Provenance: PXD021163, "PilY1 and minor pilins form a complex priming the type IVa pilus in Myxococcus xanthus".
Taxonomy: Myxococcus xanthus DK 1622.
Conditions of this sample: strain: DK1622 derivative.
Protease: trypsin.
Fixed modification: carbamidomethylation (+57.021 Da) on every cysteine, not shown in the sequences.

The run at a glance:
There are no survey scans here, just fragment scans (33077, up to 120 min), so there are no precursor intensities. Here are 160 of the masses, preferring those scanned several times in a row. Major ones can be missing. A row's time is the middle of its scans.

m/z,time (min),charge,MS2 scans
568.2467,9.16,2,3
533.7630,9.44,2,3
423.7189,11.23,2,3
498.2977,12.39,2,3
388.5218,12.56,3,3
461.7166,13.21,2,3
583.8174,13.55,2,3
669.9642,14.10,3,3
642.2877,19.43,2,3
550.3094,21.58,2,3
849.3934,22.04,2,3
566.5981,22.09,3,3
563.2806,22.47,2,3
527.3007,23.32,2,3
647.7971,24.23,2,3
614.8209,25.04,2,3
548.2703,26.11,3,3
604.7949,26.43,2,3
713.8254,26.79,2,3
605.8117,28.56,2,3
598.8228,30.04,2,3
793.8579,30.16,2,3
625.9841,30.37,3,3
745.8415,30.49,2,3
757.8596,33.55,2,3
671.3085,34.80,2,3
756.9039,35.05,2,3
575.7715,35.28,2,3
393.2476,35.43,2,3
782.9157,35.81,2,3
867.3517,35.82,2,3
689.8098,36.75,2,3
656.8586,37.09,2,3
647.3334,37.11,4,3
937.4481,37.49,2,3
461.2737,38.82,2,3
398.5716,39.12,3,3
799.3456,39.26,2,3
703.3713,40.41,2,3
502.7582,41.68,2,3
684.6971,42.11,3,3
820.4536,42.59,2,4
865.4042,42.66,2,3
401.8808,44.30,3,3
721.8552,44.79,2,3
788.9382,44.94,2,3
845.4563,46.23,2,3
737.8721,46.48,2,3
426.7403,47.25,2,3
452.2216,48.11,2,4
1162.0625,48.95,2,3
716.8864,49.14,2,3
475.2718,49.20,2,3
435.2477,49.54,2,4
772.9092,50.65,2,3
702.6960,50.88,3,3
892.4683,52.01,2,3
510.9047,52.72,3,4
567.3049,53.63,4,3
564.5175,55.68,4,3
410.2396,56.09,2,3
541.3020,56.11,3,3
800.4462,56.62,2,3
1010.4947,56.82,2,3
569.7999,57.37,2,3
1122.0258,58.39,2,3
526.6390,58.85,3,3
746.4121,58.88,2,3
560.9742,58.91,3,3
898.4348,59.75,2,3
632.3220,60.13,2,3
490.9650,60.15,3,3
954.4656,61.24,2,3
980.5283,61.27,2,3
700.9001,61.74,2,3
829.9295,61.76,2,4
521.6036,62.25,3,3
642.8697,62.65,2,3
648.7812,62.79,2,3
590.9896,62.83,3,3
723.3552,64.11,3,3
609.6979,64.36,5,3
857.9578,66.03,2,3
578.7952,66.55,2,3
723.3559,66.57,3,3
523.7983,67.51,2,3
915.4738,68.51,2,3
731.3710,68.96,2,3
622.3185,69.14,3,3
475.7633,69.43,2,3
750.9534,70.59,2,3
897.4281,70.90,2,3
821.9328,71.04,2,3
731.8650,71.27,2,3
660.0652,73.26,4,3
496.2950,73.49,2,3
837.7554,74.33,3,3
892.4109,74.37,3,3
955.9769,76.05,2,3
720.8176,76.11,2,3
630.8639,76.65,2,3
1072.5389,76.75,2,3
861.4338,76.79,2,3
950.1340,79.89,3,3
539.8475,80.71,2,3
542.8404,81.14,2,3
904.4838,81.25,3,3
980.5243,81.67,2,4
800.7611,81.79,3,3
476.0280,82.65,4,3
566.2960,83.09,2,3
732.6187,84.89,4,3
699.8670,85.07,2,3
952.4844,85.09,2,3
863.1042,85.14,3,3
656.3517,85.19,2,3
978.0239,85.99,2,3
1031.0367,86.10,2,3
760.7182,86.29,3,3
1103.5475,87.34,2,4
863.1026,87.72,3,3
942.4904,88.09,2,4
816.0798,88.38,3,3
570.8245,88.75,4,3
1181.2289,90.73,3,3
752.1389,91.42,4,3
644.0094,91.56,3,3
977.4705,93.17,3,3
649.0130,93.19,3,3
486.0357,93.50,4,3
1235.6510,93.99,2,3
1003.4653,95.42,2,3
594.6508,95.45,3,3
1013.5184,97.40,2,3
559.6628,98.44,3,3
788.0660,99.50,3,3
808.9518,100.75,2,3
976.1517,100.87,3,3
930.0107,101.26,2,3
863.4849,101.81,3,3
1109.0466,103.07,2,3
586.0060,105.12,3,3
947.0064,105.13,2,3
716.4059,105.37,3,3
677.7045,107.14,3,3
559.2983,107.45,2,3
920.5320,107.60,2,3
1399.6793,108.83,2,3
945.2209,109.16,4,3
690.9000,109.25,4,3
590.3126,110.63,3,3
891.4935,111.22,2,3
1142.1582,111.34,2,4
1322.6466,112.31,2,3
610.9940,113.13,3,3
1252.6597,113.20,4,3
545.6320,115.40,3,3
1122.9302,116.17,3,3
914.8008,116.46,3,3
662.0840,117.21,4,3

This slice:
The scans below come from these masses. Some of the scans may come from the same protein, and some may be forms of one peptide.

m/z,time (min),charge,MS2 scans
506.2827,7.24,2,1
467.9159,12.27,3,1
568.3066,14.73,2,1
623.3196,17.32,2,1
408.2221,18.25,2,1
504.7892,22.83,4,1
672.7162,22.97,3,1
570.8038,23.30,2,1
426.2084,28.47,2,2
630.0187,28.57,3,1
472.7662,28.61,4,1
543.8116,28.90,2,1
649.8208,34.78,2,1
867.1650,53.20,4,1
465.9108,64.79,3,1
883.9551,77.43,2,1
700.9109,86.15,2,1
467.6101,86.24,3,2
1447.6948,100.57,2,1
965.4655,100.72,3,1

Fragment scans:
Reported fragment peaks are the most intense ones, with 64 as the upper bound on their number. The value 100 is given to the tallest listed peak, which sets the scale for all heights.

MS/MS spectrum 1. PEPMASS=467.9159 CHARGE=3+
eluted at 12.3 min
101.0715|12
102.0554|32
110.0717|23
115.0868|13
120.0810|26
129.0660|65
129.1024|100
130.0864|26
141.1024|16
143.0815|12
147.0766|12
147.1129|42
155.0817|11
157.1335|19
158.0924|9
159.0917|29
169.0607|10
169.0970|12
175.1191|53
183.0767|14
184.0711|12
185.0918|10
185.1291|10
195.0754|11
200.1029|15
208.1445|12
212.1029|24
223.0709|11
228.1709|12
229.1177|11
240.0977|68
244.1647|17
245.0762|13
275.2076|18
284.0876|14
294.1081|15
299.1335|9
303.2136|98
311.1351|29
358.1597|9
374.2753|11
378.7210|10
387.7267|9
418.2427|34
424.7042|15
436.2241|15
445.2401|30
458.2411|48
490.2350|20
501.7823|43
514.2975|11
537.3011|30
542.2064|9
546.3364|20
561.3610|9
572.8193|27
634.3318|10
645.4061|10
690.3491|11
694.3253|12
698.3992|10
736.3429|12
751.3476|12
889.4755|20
Putative peptide: EQAALDEVKDKR
Match probability: 0.99
Source protein: Dipeptidyl-peptidase (MXAN_2498, Q1D9F6)
Ion assignments: 303.21 is y2, 240.10 is b2-H2O, 175.12 is y1, 501.78 is y8^2, 418.24 is y3, 102.06 is a1, 445.24 is y7^2, 537.30 is y9^2, 311.14 is b3-H2O, 572.82 is y10^2, 889.48 is y7, 546.34 is y4, 101.07 is imm(Q), 645.41 is y5, 378.72 is y6-H2O^2, 387.73 is y6^2, 358.16 is int(LDE), 158.09 is y1-NH3

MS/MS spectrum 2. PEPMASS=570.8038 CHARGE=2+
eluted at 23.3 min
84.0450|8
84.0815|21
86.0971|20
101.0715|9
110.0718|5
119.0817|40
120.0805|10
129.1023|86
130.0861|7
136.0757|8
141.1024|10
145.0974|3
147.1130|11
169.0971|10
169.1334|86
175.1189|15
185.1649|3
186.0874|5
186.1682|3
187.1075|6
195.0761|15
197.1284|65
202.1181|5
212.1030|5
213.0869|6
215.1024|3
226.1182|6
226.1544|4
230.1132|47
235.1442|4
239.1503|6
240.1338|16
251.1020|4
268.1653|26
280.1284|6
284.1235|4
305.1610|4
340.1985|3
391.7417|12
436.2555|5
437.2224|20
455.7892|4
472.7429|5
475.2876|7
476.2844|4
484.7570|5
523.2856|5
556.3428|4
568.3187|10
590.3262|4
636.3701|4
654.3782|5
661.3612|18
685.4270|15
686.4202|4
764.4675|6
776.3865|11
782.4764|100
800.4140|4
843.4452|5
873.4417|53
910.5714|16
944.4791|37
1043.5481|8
Putative peptide: PVAPDANSTLR
Match probability: 0.99
Source protein: Dipeptidyl-peptidase (MXAN_2498, Q1D9F6)
Ion assignments: 169.13 is a2, 197.13 is b2, 873.44 is y8, 944.48 is y9, 268.17 is b3, 86.10 is imm(L/I), 437.22 is y8^2, 661.36 is y6, 175.12 is y1, 776.39 is y7, 1043.55 is y10, 472.74 is y9^2, 590.33 is y5, 284.12 is int(APD), 476.28 is y4

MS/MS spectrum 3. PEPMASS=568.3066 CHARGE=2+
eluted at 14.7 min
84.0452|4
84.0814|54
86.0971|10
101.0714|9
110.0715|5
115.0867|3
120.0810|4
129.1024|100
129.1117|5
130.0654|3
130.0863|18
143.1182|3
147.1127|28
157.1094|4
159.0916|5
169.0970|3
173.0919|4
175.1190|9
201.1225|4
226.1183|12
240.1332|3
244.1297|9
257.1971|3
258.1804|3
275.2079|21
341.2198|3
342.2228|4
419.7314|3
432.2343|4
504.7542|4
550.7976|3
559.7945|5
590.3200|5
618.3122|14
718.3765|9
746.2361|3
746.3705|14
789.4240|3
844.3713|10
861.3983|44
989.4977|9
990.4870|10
Putative peptide: RFGAWQDKK
Match probability: 0.99
Source protein: Dipeptidyl-peptidase (MXAN_2498, Q1D9F6)
Ion assignments: 129.10 is y1-H2O, 84.08 is imm(K-NH3), 861.40 is b7, 147.11 is y1, 275.21 is y2, 130.09 is y1-NH3, 618.31 is b5, 746.37 is b6, 844.37 is b7-NH3, 101.07 is imm(Q), 989.50 is b8, 718.38 is a6, 159.09 is imm(W), 559.79 is precursor-NH3^2, 590.32 is a5, 129.11 is a1, 432.23 is b4, 84.05 is imm(Q-NH3), 120.08 is imm(F), 257.20 is y2-H2O, 258.18 is y2-NH3

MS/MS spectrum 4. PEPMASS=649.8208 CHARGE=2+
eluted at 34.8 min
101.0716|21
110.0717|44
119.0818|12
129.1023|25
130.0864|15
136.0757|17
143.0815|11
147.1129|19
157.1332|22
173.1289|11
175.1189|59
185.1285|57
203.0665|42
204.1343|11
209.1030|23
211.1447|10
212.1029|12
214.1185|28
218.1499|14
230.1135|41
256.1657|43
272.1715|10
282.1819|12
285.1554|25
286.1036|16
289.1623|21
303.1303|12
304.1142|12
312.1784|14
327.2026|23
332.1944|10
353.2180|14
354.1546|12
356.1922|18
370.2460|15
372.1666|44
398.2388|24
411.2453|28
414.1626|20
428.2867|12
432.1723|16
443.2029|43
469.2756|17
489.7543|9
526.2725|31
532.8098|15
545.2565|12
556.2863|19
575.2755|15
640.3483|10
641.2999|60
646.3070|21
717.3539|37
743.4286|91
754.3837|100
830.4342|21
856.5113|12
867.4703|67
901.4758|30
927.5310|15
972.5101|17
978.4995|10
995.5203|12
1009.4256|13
Putative peptide: SDTQLLDDVHR
Match probability: 0.99
Source protein: Proline iminopeptidase (pip, Q1CZN2)
Ion assignments: 754.38 is y6, 867.47 is y7, 641.30 is y5, 175.12 is y1, 110.07 is imm(H), 203.07 is b2, 526.27 is y4, 411.25 is y3, 101.07 is imm(Q), 414.16 is b4-H2O, 286.10 is b3-H2O, 432.17 is b4, 312.18 is y2, 995.52 is y8, 304.11 is b3, 545.26 is b5, 978.50 is y8-NH3, 489.75 is y8-NH3^2
Looks chimeric with: LAAAAALAANEQGK/2 at m/z 649.86, with 147.11 is y1, 185.13 is b2, 204.13 is y2, 256.17 is b3, 327.20 is b4, 332.19 is y3, 398.24 is b5, 469.28 is b6, 575.28 is y5, 717.35 is y7, 830.43 is y8, 901.48 is y9, 972.51 is y10

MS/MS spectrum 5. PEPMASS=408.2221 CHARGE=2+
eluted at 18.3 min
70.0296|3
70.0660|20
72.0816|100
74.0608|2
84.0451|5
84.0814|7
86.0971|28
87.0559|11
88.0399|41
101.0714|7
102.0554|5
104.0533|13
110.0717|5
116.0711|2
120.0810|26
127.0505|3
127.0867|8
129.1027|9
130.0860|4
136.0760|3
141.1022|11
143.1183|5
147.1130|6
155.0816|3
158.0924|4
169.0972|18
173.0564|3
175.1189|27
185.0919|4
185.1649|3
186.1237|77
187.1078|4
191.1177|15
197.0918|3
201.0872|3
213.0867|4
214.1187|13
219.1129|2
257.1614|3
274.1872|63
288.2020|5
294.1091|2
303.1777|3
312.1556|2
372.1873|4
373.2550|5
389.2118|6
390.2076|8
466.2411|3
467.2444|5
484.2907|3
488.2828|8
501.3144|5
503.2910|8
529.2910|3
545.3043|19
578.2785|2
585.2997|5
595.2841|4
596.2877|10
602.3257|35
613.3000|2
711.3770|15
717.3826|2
Putative peptide: NVNVDVR
Match probability: 0.99
Source protein: Dipeptidyl-peptidase (MXAN_2498, Q1D9F6)
Ion assignments: 72.08 is imm(V), 186.12 is a2, 274.19 is y2, 88.04 is imm(D), 602.33 is y5, 175.12 is y1, 214.12 is b2, 87.06 is a1, 488.28 is y4, 389.21 is y3, 585.30 is y5-NH3, 158.09 is y1-NH3, 372.19 is y3-NH3, 197.09 is b2-NH3, 257.16 is y2-NH3

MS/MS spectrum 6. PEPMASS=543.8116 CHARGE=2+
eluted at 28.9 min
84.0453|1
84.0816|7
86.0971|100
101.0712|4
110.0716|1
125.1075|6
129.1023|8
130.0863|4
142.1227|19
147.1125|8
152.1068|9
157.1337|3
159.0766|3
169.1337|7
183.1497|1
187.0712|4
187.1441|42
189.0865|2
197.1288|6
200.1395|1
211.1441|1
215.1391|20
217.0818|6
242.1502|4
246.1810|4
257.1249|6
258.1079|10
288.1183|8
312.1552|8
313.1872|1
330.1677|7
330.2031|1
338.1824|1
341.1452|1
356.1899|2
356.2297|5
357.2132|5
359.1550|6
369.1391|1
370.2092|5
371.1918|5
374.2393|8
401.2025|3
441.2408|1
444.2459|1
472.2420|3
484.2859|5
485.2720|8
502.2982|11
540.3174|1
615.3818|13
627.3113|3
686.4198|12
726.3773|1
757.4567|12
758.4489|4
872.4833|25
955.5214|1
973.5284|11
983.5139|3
Putative peptide: LTDAAIQQVK
Match probability: 0.99
Source protein: HesB/YadR/YfhF family protein (MXAN_2589, Q1D965)
Ion assignments: 86.10 is imm(L/I), 187.14 is a2, 872.48 is y8, 215.14 is b2, 615.38 is y5, 757.46 is y7, 686.42 is y6, 502.30 is y4, 973.53 is y9, 258.11 is int(DAA), 374.24 is y3, 312.16 is b3-H2O, 485.27 is y4-NH3, 147.11 is y1, 288.12 is int(TDA), 129.10 is y1-H2O, 330.17 is b3, 84.08 is imm(K-NH3), 197.13 is b2-H2O, 217.08 is int(TD), 359.16 is int(TDAA), 257.12 is int(QQ), 371.19 is int(DAAI), 356.23 is y3-H2O, 357.21 is y3-NH3, 370.21 is int(IQQ), 484.29 is y4-H2O, 101.07 is imm(Q), 187.07 is int(DA), 242.15 is int(IQ), 246.18 is y2, 130.09 is y1-NH3, 472.24 is b5, 159.08 is int(DA-CO), 401.20 is b4, 356.19 is int(QQV), 189.09 is int(TD-CO), 84.05 is imm(Q-NH3), 313.19 is int(AIQ), 444.25 is a5, 955.52 is y9-H2O

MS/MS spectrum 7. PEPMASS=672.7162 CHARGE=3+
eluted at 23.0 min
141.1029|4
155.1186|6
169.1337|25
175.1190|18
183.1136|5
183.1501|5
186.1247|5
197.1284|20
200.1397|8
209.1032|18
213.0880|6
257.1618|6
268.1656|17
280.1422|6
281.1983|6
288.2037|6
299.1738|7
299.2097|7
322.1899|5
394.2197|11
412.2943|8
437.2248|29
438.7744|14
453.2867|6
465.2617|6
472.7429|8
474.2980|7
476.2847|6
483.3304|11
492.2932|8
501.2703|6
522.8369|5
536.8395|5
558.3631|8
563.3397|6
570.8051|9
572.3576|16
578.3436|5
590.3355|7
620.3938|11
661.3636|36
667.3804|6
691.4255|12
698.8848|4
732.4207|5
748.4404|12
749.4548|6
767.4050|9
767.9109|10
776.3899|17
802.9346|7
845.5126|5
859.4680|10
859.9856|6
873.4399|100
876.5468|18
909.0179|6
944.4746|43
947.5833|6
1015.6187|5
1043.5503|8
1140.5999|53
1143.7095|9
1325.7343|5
Relative to scan 2, the neutral mass is about 875.53 Da heavier. Shared peaks include scan 2's y5, y6, y7, y8, y8^2, y9, y9^2 and y10. Moved by the same mass: scan 2's b3 to 1143.71 (b12 here).
Putative peptide: KAVLAHAGKPVAPDANSTLR
Match probability: 0.99
Source protein: Dipeptidyl-peptidase (MXAN_2498, Q1D9F6)
Ion assignments: 873.44 is y8, 1140.60 is y11, 944.47 is y9, 661.36 is y6, 437.22 is y8^2, 169.13 is int(PV-CO), 197.13 is int(PV), 175.12 is y1, 209.10 is int(AH), 876.55 is b9, 776.39 is y7, 268.17 is int(PVA), 572.36 is b12^2, 438.77 is b9^2, 748.44 is b8, 691.43 is b7, 394.22 is int(HAGK), 483.33 is b5, 620.39 is b6, 767.91 is y15^2 isotope, 859.47 is y17^2, 1143.71 is b12, 767.41 is y15^2, 570.81 is y11^2, 472.74 is y9^2, 1043.55 is y10, 200.14 is b2, 412.29 is b4, 590.34 is y5, 299.21 is b3, 802.93 is y16^2, 213.09 is int(PD), 909.02 is y18^2, 257.16 is int(AGK), 563.34 is b12-H2O^2, 288.20 is y2, 281.20 is b3-H2O, 476.28 is y4, 280.14 is int(AHA), 183.11 is b2-NH3, 186.12 is y3-H2O^2, 536.84 is b11^2, 322.19 is int(LAH), 1325.73 is y13, 698.88 is y14^2, 141.10 is b3-H2O^2

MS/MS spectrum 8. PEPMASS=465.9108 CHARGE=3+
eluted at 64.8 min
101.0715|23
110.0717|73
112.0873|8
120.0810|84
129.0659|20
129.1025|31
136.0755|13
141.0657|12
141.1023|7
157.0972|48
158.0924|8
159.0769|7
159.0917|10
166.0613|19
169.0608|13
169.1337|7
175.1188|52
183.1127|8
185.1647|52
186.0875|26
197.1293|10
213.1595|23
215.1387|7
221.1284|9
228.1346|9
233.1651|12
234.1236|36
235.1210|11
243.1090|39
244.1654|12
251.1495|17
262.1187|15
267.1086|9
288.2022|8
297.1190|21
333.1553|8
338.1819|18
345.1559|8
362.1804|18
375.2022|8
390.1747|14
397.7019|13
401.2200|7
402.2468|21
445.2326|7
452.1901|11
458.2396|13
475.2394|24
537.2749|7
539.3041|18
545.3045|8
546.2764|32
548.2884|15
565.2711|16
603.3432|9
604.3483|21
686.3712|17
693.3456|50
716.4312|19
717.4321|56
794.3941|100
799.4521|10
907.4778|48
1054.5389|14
Putative peptide: VGANFLTFAHYR
Match probability: 0.99
Source protein: RNA polymerase sigma factor, FliA/WhiG/SigD family (MXAN_2437, Q1D9L6)
Ion assignments: 794.39 is y6, 120.08 is imm(F), 110.07 is imm(H), 175.12 is y1, 693.35 is y5, 157.10 is b2, 907.48 is y7, 243.11 is int(GAN), 234.12 is int(NF-CO), 546.28 is y4, 129.10 is a2, 186.09 is int(AN), 475.24 is y3, 101.07 is int(GA-CO), 129.07 is int(GA), 338.18 is y2, 262.12 is int(NF), 390.17 is int(GANF), 1054.54 is y8, 397.70 is y6^2, 136.08 is imm(Y), 197.13 is int(LT-H2O), 228.13 is b3, 158.09 is y1-NH3, 112.09 is imm(R-NH3), 375.20 is int(NFL), 333.16 is int(ANF), 215.14 is int(LT), 445.23 is y7-H2O^2

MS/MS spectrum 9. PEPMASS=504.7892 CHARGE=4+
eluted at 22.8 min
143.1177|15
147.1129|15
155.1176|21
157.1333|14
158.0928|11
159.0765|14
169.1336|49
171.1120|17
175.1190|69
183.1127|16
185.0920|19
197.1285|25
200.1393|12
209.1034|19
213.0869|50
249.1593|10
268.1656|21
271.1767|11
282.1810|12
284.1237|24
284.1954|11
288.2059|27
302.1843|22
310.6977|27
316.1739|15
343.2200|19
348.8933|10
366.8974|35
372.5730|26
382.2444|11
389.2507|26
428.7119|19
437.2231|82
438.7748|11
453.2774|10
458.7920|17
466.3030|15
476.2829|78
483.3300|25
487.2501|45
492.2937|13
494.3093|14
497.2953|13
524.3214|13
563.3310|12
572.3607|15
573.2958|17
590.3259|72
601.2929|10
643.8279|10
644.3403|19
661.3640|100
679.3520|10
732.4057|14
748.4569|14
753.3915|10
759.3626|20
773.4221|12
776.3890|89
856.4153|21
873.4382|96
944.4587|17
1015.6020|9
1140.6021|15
The same neutral mass as scan 7, at another charge and at about the same time. Shared peaks include scan 7's y2, y4, y5, y6, y7, y8, y8^2 and y11.
Putative peptide: KAVLAHAGKPVAPDANSTLR
Match probability: 0.99
Source protein: Dipeptidyl-peptidase (MXAN_2498, Q1D9F6)
Ion assignments: 661.36 is y6, 873.44 is y8, 776.39 is y7, 437.22 is y8^2, 476.28 is y4, 590.33 is y5, 175.12 is y1, 213.09 is int(PD), 169.13 is int(PV-CO), 288.21 is y2, 310.70 is b6^2, 389.25 is y3, 197.13 is int(PV), 483.33 is b5, 284.12 is int(APD), 302.18 is b6-NH3^2, 268.17 is int(PVA), 856.42 is y8-NH3, 759.36 is y7-NH3, 185.09 is int(PD-CO), 209.10 is int(AH), 428.71 is y8-NH3^2, 644.34 is y6-NH3, 573.30 is y5-NH3, 171.11 is int(AV), 183.11 is b2-NH3, 466.30 is b5-NH3, 143.12 is int(AV-CO), 1140.60 is y11, 200.14 is b2, 282.18 is b3-NH3, 382.24 is int(GKPV), 271.18 is y2-NH3, 284.20 is int(AVL), 438.77 is b9^2, 158.09 is y1-NH3

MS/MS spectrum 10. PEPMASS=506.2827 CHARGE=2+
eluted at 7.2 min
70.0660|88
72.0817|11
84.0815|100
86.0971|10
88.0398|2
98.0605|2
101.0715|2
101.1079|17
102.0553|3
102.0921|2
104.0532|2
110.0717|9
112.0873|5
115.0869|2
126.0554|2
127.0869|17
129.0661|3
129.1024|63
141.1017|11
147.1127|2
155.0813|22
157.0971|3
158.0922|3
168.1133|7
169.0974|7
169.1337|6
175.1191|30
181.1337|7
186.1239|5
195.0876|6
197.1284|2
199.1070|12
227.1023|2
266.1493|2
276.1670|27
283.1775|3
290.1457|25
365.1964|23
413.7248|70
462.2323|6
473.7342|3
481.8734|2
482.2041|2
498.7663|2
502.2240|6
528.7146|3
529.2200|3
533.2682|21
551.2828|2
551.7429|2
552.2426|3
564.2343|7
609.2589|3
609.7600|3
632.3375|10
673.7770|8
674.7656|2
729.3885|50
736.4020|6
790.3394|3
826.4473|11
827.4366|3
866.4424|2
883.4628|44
Putative peptide: KGPPVAGETR
Match probability: 0.99
Source protein: Dipeptidyl-peptidase (MXAN_2498, Q1D9F6)
Ion assignments: 84.08 is imm(K-NH3), 70.07 is imm(P), 413.72 is y8^2, 729.39 is y7, 883.46 is y9, 175.12 is y1, 276.17 is y2, 365.20 is y7^2, 155.08 is int(GP), 533.27 is y5, 101.11 is a1, 127.09 is int(GP-CO), 72.08 is imm(V), 826.45 is y8, 632.34 is y6, 169.10 is b2-NH3, 168.11 is b2-H2O, 169.13 is int(PV-CO), 462.23 is y4, 736.40 is b8, 112.09 is imm(R-NH3), 186.12 is b2, 129.07 is int(AG), 102.06 is imm(E), 283.18 is b3, 158.09 is y1-NH3, 197.13 is int(PV), 266.15 is b3-NH3, 101.07 is int(AG-CO), 866.44 is y9-NH3, 551.28 is int(PPVAGE)

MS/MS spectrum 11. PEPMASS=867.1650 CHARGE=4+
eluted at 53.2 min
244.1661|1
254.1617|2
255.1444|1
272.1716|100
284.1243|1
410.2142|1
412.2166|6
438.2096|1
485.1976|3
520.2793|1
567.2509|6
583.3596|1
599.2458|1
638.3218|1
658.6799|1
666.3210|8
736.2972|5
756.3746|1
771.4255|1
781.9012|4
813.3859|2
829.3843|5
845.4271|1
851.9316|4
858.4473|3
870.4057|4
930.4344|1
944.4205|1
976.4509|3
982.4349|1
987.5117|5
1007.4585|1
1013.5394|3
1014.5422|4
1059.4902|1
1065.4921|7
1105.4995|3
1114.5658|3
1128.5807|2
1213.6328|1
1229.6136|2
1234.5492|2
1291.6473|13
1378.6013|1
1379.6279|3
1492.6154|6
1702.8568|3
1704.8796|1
Putative peptide: VSGGHEVYFEESGNPEGKPVLFVHGGPGGGTDPR
Match probability: 0.90
Source protein: Proline iminopeptidase (pip, Q1CZN2)
Ion assignments: 272.17 is y2, 666.32 is b7, 1065.49 is b32^3, 567.25 is b6, 1492.62 is b14, 412.22 is int(PEGK), 987.51 is y20^2, 829.38 is b8, 781.90 is y16^2, 870.41 is y10, 976.45 is b9, 1105.50 is b10, 485.20 is int(PGGGTD), 1234.55 is b11, 254.16 is y2-H2O, 813.39 is y9, 1007.46 is y11, 438.21 is b5, 756.37 is y8, 284.12 is b6^2, 255.14 is y2-NH3, 658.68 is y20^3, 1378.60 is b13, 410.21 is a5, 638.32 is a7

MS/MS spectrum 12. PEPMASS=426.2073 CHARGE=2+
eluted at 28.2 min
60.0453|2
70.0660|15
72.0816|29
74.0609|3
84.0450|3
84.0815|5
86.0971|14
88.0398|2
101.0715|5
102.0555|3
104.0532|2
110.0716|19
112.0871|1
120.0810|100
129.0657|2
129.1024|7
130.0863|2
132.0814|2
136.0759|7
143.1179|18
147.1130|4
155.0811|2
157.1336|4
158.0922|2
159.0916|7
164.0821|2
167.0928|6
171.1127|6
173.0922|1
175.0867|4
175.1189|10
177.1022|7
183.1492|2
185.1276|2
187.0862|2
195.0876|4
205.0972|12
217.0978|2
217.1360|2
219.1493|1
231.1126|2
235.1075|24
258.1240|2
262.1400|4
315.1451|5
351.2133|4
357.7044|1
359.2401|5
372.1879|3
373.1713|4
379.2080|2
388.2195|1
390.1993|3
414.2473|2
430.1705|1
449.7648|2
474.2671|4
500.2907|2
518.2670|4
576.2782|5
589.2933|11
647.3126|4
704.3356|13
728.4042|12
Putative peptide: FGAWQDK
Match probability: 0.99
Source protein: Dipeptidyl-peptidase (MXAN_2498, Q1D9F6)
Ion assignments: 120.08 is imm(F), 704.34 is y6, 205.10 is b2, 129.10 is y1-H2O, 159.09 is imm(W), 177.10 is a2, 576.28 is y4, 84.08 is imm(K-NH3), 101.07 is imm(Q), 315.15 is int(GAW), 647.31 is y5, 262.14 is y2, 373.17 is y3-NH3, 147.11 is y1, 390.20 is y3, 372.19 is y3-H2O, 84.05 is imm(Q-NH3), 130.09 is y1-NH3, 88.04 is imm(D), 187.09 is b2-H2O, 258.12 is b3-H2O, 430.17 is int(WQD)

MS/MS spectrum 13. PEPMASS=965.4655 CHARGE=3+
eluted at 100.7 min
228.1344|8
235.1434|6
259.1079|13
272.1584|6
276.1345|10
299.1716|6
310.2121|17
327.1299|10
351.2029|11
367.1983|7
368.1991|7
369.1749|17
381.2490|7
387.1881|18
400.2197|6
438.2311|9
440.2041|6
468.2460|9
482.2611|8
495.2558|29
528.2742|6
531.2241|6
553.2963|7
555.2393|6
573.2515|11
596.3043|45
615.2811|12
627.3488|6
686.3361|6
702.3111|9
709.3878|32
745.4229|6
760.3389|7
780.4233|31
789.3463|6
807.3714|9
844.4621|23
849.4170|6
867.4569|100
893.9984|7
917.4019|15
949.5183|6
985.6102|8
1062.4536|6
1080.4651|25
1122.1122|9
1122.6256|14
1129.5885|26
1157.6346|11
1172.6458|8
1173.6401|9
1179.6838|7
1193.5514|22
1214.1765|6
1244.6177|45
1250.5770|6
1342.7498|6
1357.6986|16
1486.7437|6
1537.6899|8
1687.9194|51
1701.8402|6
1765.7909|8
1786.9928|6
Putative peptide: IASDPMSSQYLGGTEIDYVSAITGSGFK
Match probability: 0.99
Source protein: HesB/YadR/YfhF family protein (MXAN_2589, Q1D965)
Ion assignments: 867.46 is y9, 596.30 is y6, 1244.62 is y12, 709.39 is y7, 780.42 is y8, 495.26 is y5, 1129.59 is y11, 1080.47 is b10, 1193.55 is b11, 387.19 is b4, 369.17 is b4-H2O, 1357.70 is y13, 917.40 is b9, 615.28 is b6, 351.20 is y3, 702.31 is b7, 438.23 is y4, 1537.69 is b15, 1765.79 is b17, 228.13 is int(LGG), 531.22 is int(PMSSQ), 272.16 is b3, 789.35 is b8, 1701.84 is y17, 1486.74 is y14, 1062.45 is b10-H2O, 1250.58 is b12
Looks chimeric with: GDVPVIAGTAVQVPTFYGHGLTLNVQLK/3 at m/z 965.53, with 468.25 is b5, 985.61 is y9, 1179.68 is y11, 1342.75 is y12, 1687.92 is y15, 1786.99 is y16

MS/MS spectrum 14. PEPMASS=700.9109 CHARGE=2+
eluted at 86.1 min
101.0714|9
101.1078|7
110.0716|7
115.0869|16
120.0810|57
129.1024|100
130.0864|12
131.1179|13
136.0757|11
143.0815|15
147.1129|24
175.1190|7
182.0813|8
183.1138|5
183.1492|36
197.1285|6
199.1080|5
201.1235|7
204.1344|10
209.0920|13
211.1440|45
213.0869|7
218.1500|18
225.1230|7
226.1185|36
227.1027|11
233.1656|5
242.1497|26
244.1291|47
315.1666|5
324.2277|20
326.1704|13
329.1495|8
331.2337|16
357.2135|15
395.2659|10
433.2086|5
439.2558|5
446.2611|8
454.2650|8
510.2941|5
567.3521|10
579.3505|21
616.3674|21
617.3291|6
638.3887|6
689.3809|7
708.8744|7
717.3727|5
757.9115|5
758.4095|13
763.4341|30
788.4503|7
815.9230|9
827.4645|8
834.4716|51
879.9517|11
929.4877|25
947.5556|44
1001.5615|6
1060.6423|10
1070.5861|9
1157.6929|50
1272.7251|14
Putative peptide: KDPLLAFGLDLAK
Match probability: 0.99
Source protein: Dipeptidyl-peptidase (MXAN_2498, Q1D9F6)
Ion assignments: 129.10 is y1-H2O, 120.08 is imm(F), 834.47 is y8, 1157.69 is y11, 244.13 is b2, 211.14 is int(PL), 947.56 is y9, 183.15 is int(PL-CO), 226.12 is b2-H2O, 763.43 is y7, 147.11 is y1, 579.35 is y11^2, 616.37 is y6, 324.23 is int(PLL), 218.15 is y2, 331.23 is y3, 1272.73 is y12, 326.17 is int(DPL), 130.09 is y1-NH3, 227.10 is b2-NH3, 1060.64 is y10, 395.27 is int(PLLA), 567.35 is b5, 1070.59 is b10, 454.27 is b4, 446.26 is y4, 201.12 is y2-NH3, 213.09 is int(DP), 101.11 is a1, 638.39 is b6, 439.26 is int(DPLL), 433.21 is int(FGLD)

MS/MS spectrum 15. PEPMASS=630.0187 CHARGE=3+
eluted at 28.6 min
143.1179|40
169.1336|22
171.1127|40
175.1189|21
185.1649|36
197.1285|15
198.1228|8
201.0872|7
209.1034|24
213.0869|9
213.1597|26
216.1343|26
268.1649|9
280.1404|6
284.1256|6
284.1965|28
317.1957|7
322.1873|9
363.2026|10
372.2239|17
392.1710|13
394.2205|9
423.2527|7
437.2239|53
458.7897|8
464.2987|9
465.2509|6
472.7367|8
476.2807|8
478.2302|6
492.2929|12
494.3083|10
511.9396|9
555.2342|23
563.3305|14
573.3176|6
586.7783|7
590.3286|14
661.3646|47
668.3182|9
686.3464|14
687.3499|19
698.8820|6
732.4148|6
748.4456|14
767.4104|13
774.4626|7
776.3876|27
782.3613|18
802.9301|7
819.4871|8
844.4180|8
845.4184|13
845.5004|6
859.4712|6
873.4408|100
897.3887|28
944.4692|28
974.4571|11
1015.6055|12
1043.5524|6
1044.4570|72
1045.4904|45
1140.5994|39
Against scan 7, this peptide measures about 128.09 Da lighter. Recurring here: that scan's y8^2, y9, y10, y11, y14^2, y15^2, y16^2 and y17^2. Moved by the same mass: scan 7's b3 to 171.11 (b2 here), b4 to 284.20 (b3 here), b6 to 492.29 (b5 here), b7 to 563.33 (b6 here), b9 to 748.45 (b8 here).
Putative peptide: AVLAHAGKPVAPDANSTLR
Match probability: 0.99
Source protein: Dipeptidyl-peptidase (MXAN_2498, Q1D9F6)
Ion assignments: 873.44 is y8, 437.22 is y8^2, 661.36 is y6, 171.11 is b2, 143.12 is a2, 1140.60 is y11, 185.16 is int(VL-CO), 284.20 is b3, 944.47 is y9, 776.39 is y7, 213.16 is int(VL), 209.10 is int(AH), 169.13 is int(PV-CO), 175.12 is y1, 372.22 is y3-NH3, 197.13 is int(PV), 748.45 is b8, 590.33 is y5, 563.33 is b6, 767.41 is y15^2, 1015.61 is b11, 492.29 is b5, 213.09 is int(PD), 268.16 is int(PVA), 464.30 is a5, 322.19 is int(LAH), 394.22 is int(HAGK), 476.28 is y4, 802.93 is y16^2, 423.25 is b9^2, 1043.55 is y10, 573.32 is y17^3, 280.14 is int(AHA), 284.13 is int(APD), 845.50 is b9, 859.47 is y17^2, 698.88 is y14^2

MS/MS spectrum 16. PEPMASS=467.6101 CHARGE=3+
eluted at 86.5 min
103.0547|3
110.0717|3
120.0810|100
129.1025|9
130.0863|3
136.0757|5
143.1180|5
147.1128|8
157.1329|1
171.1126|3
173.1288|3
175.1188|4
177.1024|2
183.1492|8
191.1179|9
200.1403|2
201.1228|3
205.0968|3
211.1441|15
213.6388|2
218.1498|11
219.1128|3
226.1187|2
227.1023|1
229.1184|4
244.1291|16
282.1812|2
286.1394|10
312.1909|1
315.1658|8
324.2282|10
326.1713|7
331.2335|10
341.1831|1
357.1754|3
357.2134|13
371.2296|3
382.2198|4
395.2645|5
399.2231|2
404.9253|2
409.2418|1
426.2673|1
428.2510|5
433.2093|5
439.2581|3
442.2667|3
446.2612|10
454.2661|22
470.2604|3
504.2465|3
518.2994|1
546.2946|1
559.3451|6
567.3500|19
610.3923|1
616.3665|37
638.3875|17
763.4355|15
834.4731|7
The same neutral mass as scan 14, in a different charge state and at about the same time. Shared peaks include scan 14's b6, y1, y2, y3, y4, y6, y7 and y8.
Putative peptide: KDPLLAFGLDLAK
Match probability: 0.99
Source protein: Dipeptidyl-peptidase (MXAN_2498, Q1D9F6)
Ion assignments: 120.08 is imm(F), 616.37 is y6, 454.27 is b4, 567.35 is b5, 638.39 is b6, 244.13 is b2, 211.14 is int(PL), 763.44 is y7, 218.15 is y2, 286.14 is int(GLD), 446.26 is y4, 324.23 is int(PLL), 331.23 is y3, 129.10 is y1-H2O, 191.12 is int(AF-CO), 183.15 is int(PL-CO), 147.11 is y1, 326.17 is int(DPL), 834.47 is y8, 559.35 is y5, 433.21 is int(FGLD), 143.12 is int(GL-CO), 428.25 is y4-H2O, 395.26 is int(PLLA), 382.22 is y7^2, 229.12 is int(LD), 201.12 is y2-NH3, 439.26 is int(DPLL), 219.11 is int(AF), 205.10 is int(FG), 130.09 is y1-NH3, 171.11 is int(GL), 399.22 is int(GLDL), 226.12 is b2-H2O, 177.10 is int(FG-CO), 200.14 is y2-H2O, 227.10 is b2-NH3, 610.39 is a6, 341.18 is b3

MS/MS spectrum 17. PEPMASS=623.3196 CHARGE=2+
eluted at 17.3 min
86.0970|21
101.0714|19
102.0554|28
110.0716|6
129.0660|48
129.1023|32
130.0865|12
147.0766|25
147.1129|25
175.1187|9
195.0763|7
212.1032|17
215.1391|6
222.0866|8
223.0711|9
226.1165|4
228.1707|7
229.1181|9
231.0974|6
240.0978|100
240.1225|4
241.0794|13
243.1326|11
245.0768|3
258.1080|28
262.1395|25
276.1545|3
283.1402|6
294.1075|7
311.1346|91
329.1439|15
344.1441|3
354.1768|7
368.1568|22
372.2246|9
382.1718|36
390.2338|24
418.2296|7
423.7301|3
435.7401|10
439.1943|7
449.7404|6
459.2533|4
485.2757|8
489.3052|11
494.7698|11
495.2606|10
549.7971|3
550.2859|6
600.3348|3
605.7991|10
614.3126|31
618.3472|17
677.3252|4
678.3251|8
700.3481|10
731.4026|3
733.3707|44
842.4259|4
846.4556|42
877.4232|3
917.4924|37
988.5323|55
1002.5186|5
Compared with scan 1, this peptide measures about 156.10 Da lighter. Shifted by that mass: scan 1's y2 to 147.11 (y1 here), y3 to 262.14 (y2 here), y4 to 390.23 (y3 here), y5 to 489.31 (y4 here), y7 to 733.37 (y6 here).
Putative peptide: EQAALDEVKDK
Match probability: 0.99
Source protein: Dipeptidyl-peptidase (MXAN_2498, Q1D9F6)
Ion assignments: 240.10 is b2-H2O, 311.13 is b3-H2O, 988.53 is y9, 733.37 is y6, 846.46 is y7, 917.49 is y8, 382.17 is b4-H2O, 129.10 is y1-H2O, 614.31 is precursor-H2O^2, 258.11 is b2, 102.06 is a1, 147.11 is y1, 262.14 is y2, 390.23 is y3, 86.10 is imm(L/I), 101.07 is imm(Q), 618.35 is y5, 329.14 is b3, 241.08 is b2-NH3, 130.09 is y1-NH3, 494.77 is y9^2, 489.31 is y4, 495.26 is b5-H2O, 229.12 is int(LD), 372.22 is y3-H2O, 228.17 is int(VK), 550.29 is y10-NH3^2, 459.25 is y8^2, 600.33 is y5-H2O, 245.08 is int(DE), 549.80 is y10-H2O^2, 344.14 is int(DEV), 423.73 is y7^2

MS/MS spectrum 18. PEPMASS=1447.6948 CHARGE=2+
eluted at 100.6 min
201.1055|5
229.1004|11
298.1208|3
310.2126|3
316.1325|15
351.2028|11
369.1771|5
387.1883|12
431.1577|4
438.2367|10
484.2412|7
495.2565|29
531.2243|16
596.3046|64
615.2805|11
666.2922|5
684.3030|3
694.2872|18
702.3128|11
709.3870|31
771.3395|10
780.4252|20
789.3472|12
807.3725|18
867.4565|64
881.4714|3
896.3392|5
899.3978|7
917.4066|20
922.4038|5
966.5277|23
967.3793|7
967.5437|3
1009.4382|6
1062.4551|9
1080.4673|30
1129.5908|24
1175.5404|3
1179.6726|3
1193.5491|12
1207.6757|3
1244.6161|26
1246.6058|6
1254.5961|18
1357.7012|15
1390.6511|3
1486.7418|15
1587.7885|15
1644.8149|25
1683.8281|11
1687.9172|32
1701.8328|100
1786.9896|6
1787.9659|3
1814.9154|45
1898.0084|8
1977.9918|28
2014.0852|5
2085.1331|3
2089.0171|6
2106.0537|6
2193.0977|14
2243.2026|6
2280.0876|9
The same neutral mass as scan 13, at another charge and at about the same time. Recurring here: scan 13's y7, y8, y9, y11, y12, y13, y14 and y17.
Putative peptide: IASDPMSSQYLGGTEIDYVSAITGSGFK
Match probability: 0.99
Source protein: HesB/YadR/YfhF family protein (MXAN_2589, Q1D965)
Ion assignments: 1701.83 is y17, 596.30 is y6, 867.46 is y9, 1814.92 is y18, 709.39 is y7, 1080.47 is b10, 495.26 is y5, 1977.99 is y19, 1244.62 is y12, 1644.81 is y16, 1129.59 is y11, 966.53 is y10, 780.43 is y8, 917.41 is b9, 694.29 is int(PMSSQY), 1254.60 is y24^2, 531.22 is int(PMSSQ), 316.13 is int(PMS), 1486.74 is y14, 1357.70 is y13, 1587.79 is y15, 1193.55 is b11, 387.19 is b4, 789.35 is b8, 351.20 is y3, 229.10 is int(PM), 1683.83 is y17-H2O, 702.31 is b7, 615.28 is b6, 771.34 is b8-H2O, 438.24 is y4, 2280.09 is y22, 1062.46 is b10-H2O, 484.24 is b5, 899.40 is b9-H2O, 2089.02 is y20-NH3, 2106.05 is y20, 369.18 is b4-H2O, 201.11 is int(PM-CO), 431.16 is int(SDPM), 684.30 is b7-H2O, 298.12 is int(PMS-H2O), 1175.54 is b11-H2O

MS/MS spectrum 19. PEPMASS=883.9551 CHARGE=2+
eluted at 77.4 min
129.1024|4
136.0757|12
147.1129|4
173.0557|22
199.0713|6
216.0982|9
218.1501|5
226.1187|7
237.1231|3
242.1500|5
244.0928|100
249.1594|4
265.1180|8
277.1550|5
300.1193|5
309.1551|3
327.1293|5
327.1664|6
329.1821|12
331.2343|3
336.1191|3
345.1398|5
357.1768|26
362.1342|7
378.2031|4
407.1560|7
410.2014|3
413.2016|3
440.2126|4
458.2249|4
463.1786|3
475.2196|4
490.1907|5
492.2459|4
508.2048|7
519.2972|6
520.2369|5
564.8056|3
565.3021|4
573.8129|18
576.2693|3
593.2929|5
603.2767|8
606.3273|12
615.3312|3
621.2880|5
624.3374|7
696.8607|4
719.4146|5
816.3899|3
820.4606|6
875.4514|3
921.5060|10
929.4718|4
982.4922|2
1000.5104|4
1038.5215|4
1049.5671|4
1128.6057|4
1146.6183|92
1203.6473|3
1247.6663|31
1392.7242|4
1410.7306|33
Putative peptide: DGAIYTPQTTLSGMLAK
Match probability: 0.99
Source protein: Dipeptidyl-peptidase (MXAN_2498, Q1D9F6)
Ion assignments: 244.09 is b3, 1146.62 is y11, 1410.73 is y13, 1247.67 is y12, 357.18 is b4, 173.06 is b2, 573.81 is y11^2, 606.33 is y6, 136.08 is imm(Y), 329.18 is a4, 921.51 is y9, 216.10 is a3, 603.28 is b6-H2O, 265.12 is int(YT), 226.12 is int(PQ), 624.34 is y12^2, 519.30 is y5, 820.46 is y8, 327.17 is int(TPQ), 242.15 is int(GAI), 621.29 is b6, 218.15 is y2, 277.16 is int(IY), 520.24 is b5, 719.41 is y7, 593.29 is a6, 147.11 is y1, 129.10 is y1-H2O, 696.86 is y13-H2O^2, 249.16 is int(IY-CO), 1049.57 is y10, 1392.72 is y13-H2O, 1128.61 is y11-H2O, 492.25 is a5, 565.30 is y11-NH3^2, 378.20 is int(IYT), 331.23 is y3, 564.81 is y11-H2O^2, 615.33 is y12-H2O^2, 237.12 is int(YT-CO), 309.16 is int(TPQ-H2O)

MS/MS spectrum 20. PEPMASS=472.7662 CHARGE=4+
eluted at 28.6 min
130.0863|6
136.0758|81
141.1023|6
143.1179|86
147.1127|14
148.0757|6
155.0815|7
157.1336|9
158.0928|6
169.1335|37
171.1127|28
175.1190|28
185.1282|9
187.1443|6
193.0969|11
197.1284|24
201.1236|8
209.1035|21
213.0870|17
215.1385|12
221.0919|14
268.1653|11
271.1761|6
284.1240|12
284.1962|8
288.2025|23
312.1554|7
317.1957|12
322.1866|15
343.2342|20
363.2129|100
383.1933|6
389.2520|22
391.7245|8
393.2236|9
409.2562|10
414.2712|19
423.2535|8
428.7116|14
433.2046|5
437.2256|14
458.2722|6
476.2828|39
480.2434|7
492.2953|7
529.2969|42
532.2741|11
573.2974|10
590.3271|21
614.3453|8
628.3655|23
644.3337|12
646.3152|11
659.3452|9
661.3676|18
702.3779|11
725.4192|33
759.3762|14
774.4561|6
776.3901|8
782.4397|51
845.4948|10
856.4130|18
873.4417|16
Same neutral mass as scan 15, at another charge and at about the same time. Shared peaks include scan 15's b9^2, y1, y4, y5, y6, y7, y8 and y8^2.
Putative peptide: AVLAHAGKPVAPDANSTLR
Match probability: 0.99
Source protein: Dipeptidyl-peptidase (MXAN_2498, Q1D9F6)
Ion assignments: 143.12 is a2, 476.28 is y4, 175.12 is y1, 171.11 is b2, 288.20 is y2, 389.25 is y3, 590.33 is y5, 661.37 is y6, 856.41 is y8-NH3, 873.44 is y8, 322.19 is int(LAH), 437.23 is y8^2, 428.71 is y8-NH3^2, 644.33 is y6-NH3, 284.12 is int(APD), 268.17 is int(PVA), 573.30 is y5-NH3, 845.49 is b9, 393.22 is int(LAHA), 423.25 is b9^2, 614.35 is b13^2, 776.39 is y7, 284.20 is b3, 480.24 is int(PVAPD), 492.30 is b5, 271.18 is y2-NH3, 458.27 is y4-H2O, 383.19 is int(VAPD), 158.09 is y1-NH3
Looks chimeric with: YGPVDAPVK/2 at m/z 473.25, with 147.11 is y1, 221.09 is b2, 343.23 is y3, 414.27 is y4, 529.30 is y5, 628.37 is y6, 725.42 is y7, 782.44 is y8

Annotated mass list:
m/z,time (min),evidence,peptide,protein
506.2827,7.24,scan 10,KGPPVAGETR,Dipeptidyl-peptidase (Q1D9F6)
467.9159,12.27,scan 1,EQAALDEVKDKR,Dipeptidyl-peptidase (Q1D9F6)
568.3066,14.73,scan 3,RFGAWQDKK,Dipeptidyl-peptidase (Q1D9F6)
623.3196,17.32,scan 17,EQAALDEVKDK,Dipeptidyl-peptidase (Q1D9F6)
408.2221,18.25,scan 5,NVNVDVR,Dipeptidyl-peptidase (Q1D9F6)
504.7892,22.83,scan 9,KAVLAHAGKPVAPDANSTLR,Dipeptidyl-peptidase (Q1D9F6)
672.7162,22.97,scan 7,KAVLAHAGKPVAPDANSTLR,Dipeptidyl-peptidase (Q1D9F6)
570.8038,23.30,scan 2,PVAPDANSTLR,Dipeptidyl-peptidase (Q1D9F6)
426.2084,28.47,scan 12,FGAWQDK,Dipeptidyl-peptidase (Q1D9F6)
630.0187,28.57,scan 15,AVLAHAGKPVAPDANSTLR,Dipeptidyl-peptidase (Q1D9F6)
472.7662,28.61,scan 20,AVLAHAGKPVAPDANSTLR,Dipeptidyl-peptidase (Q1D9F6)
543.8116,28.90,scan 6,LTDAAIQQVK,HesB/YadR/YfhF family protein (Q1D965)
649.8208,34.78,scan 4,SDTQLLDDVHR,pip
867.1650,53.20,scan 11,VSGGHEVYFEESGNPEGKPVLFVHGGPGGGTDPR,pip
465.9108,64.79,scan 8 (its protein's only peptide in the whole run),VGANFLTFAHYR,"RNA polymerase sigma factor, FliA/WhiG/SigD family (Q1D9L6) (rests on one peptide)"
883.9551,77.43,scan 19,DGAIYTPQTTLSGMLAK,Dipeptidyl-peptidase (Q1D9F6)
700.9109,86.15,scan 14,KDPLLAFGLDLAK,Dipeptidyl-peptidase (Q1D9F6)
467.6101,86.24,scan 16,KDPLLAFGLDLAK,Dipeptidyl-peptidase (Q1D9F6)
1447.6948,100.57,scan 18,IASDPMSSQYLGGTEIDYVSAITGSGFK,HesB/YadR/YfhF family protein (Q1D965)
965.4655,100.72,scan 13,IASDPMSSQYLGGTEIDYVSAITGSGFK,HesB/YadR/YfhF family protein (Q1D965)

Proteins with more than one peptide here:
- Scans 1, 2, 3, 5, 7, 9, 10, 12, 14, 15, 16, 17, 19 and 20: 11 peptides of Dipeptidyl-peptidase (MXAN_2498, Q1D9F6). These scans cover residues 518-542, 555-574, 587-603, 624-632, 687-693 and 716-725 of its 725 residues.
- Scans 4 and 11: 2 peptides of Proline iminopeptidase (pip, Q1CZN2). These scans cover residues 25-58 and 249-259 of its 322 residues.
- Scans 6, 13 and 18: 2 peptides of HesB/YadR/YfhF family protein (MXAN_2589, Q1D965). These scans cover residues 5-14 and 63-90 of its 108 residues.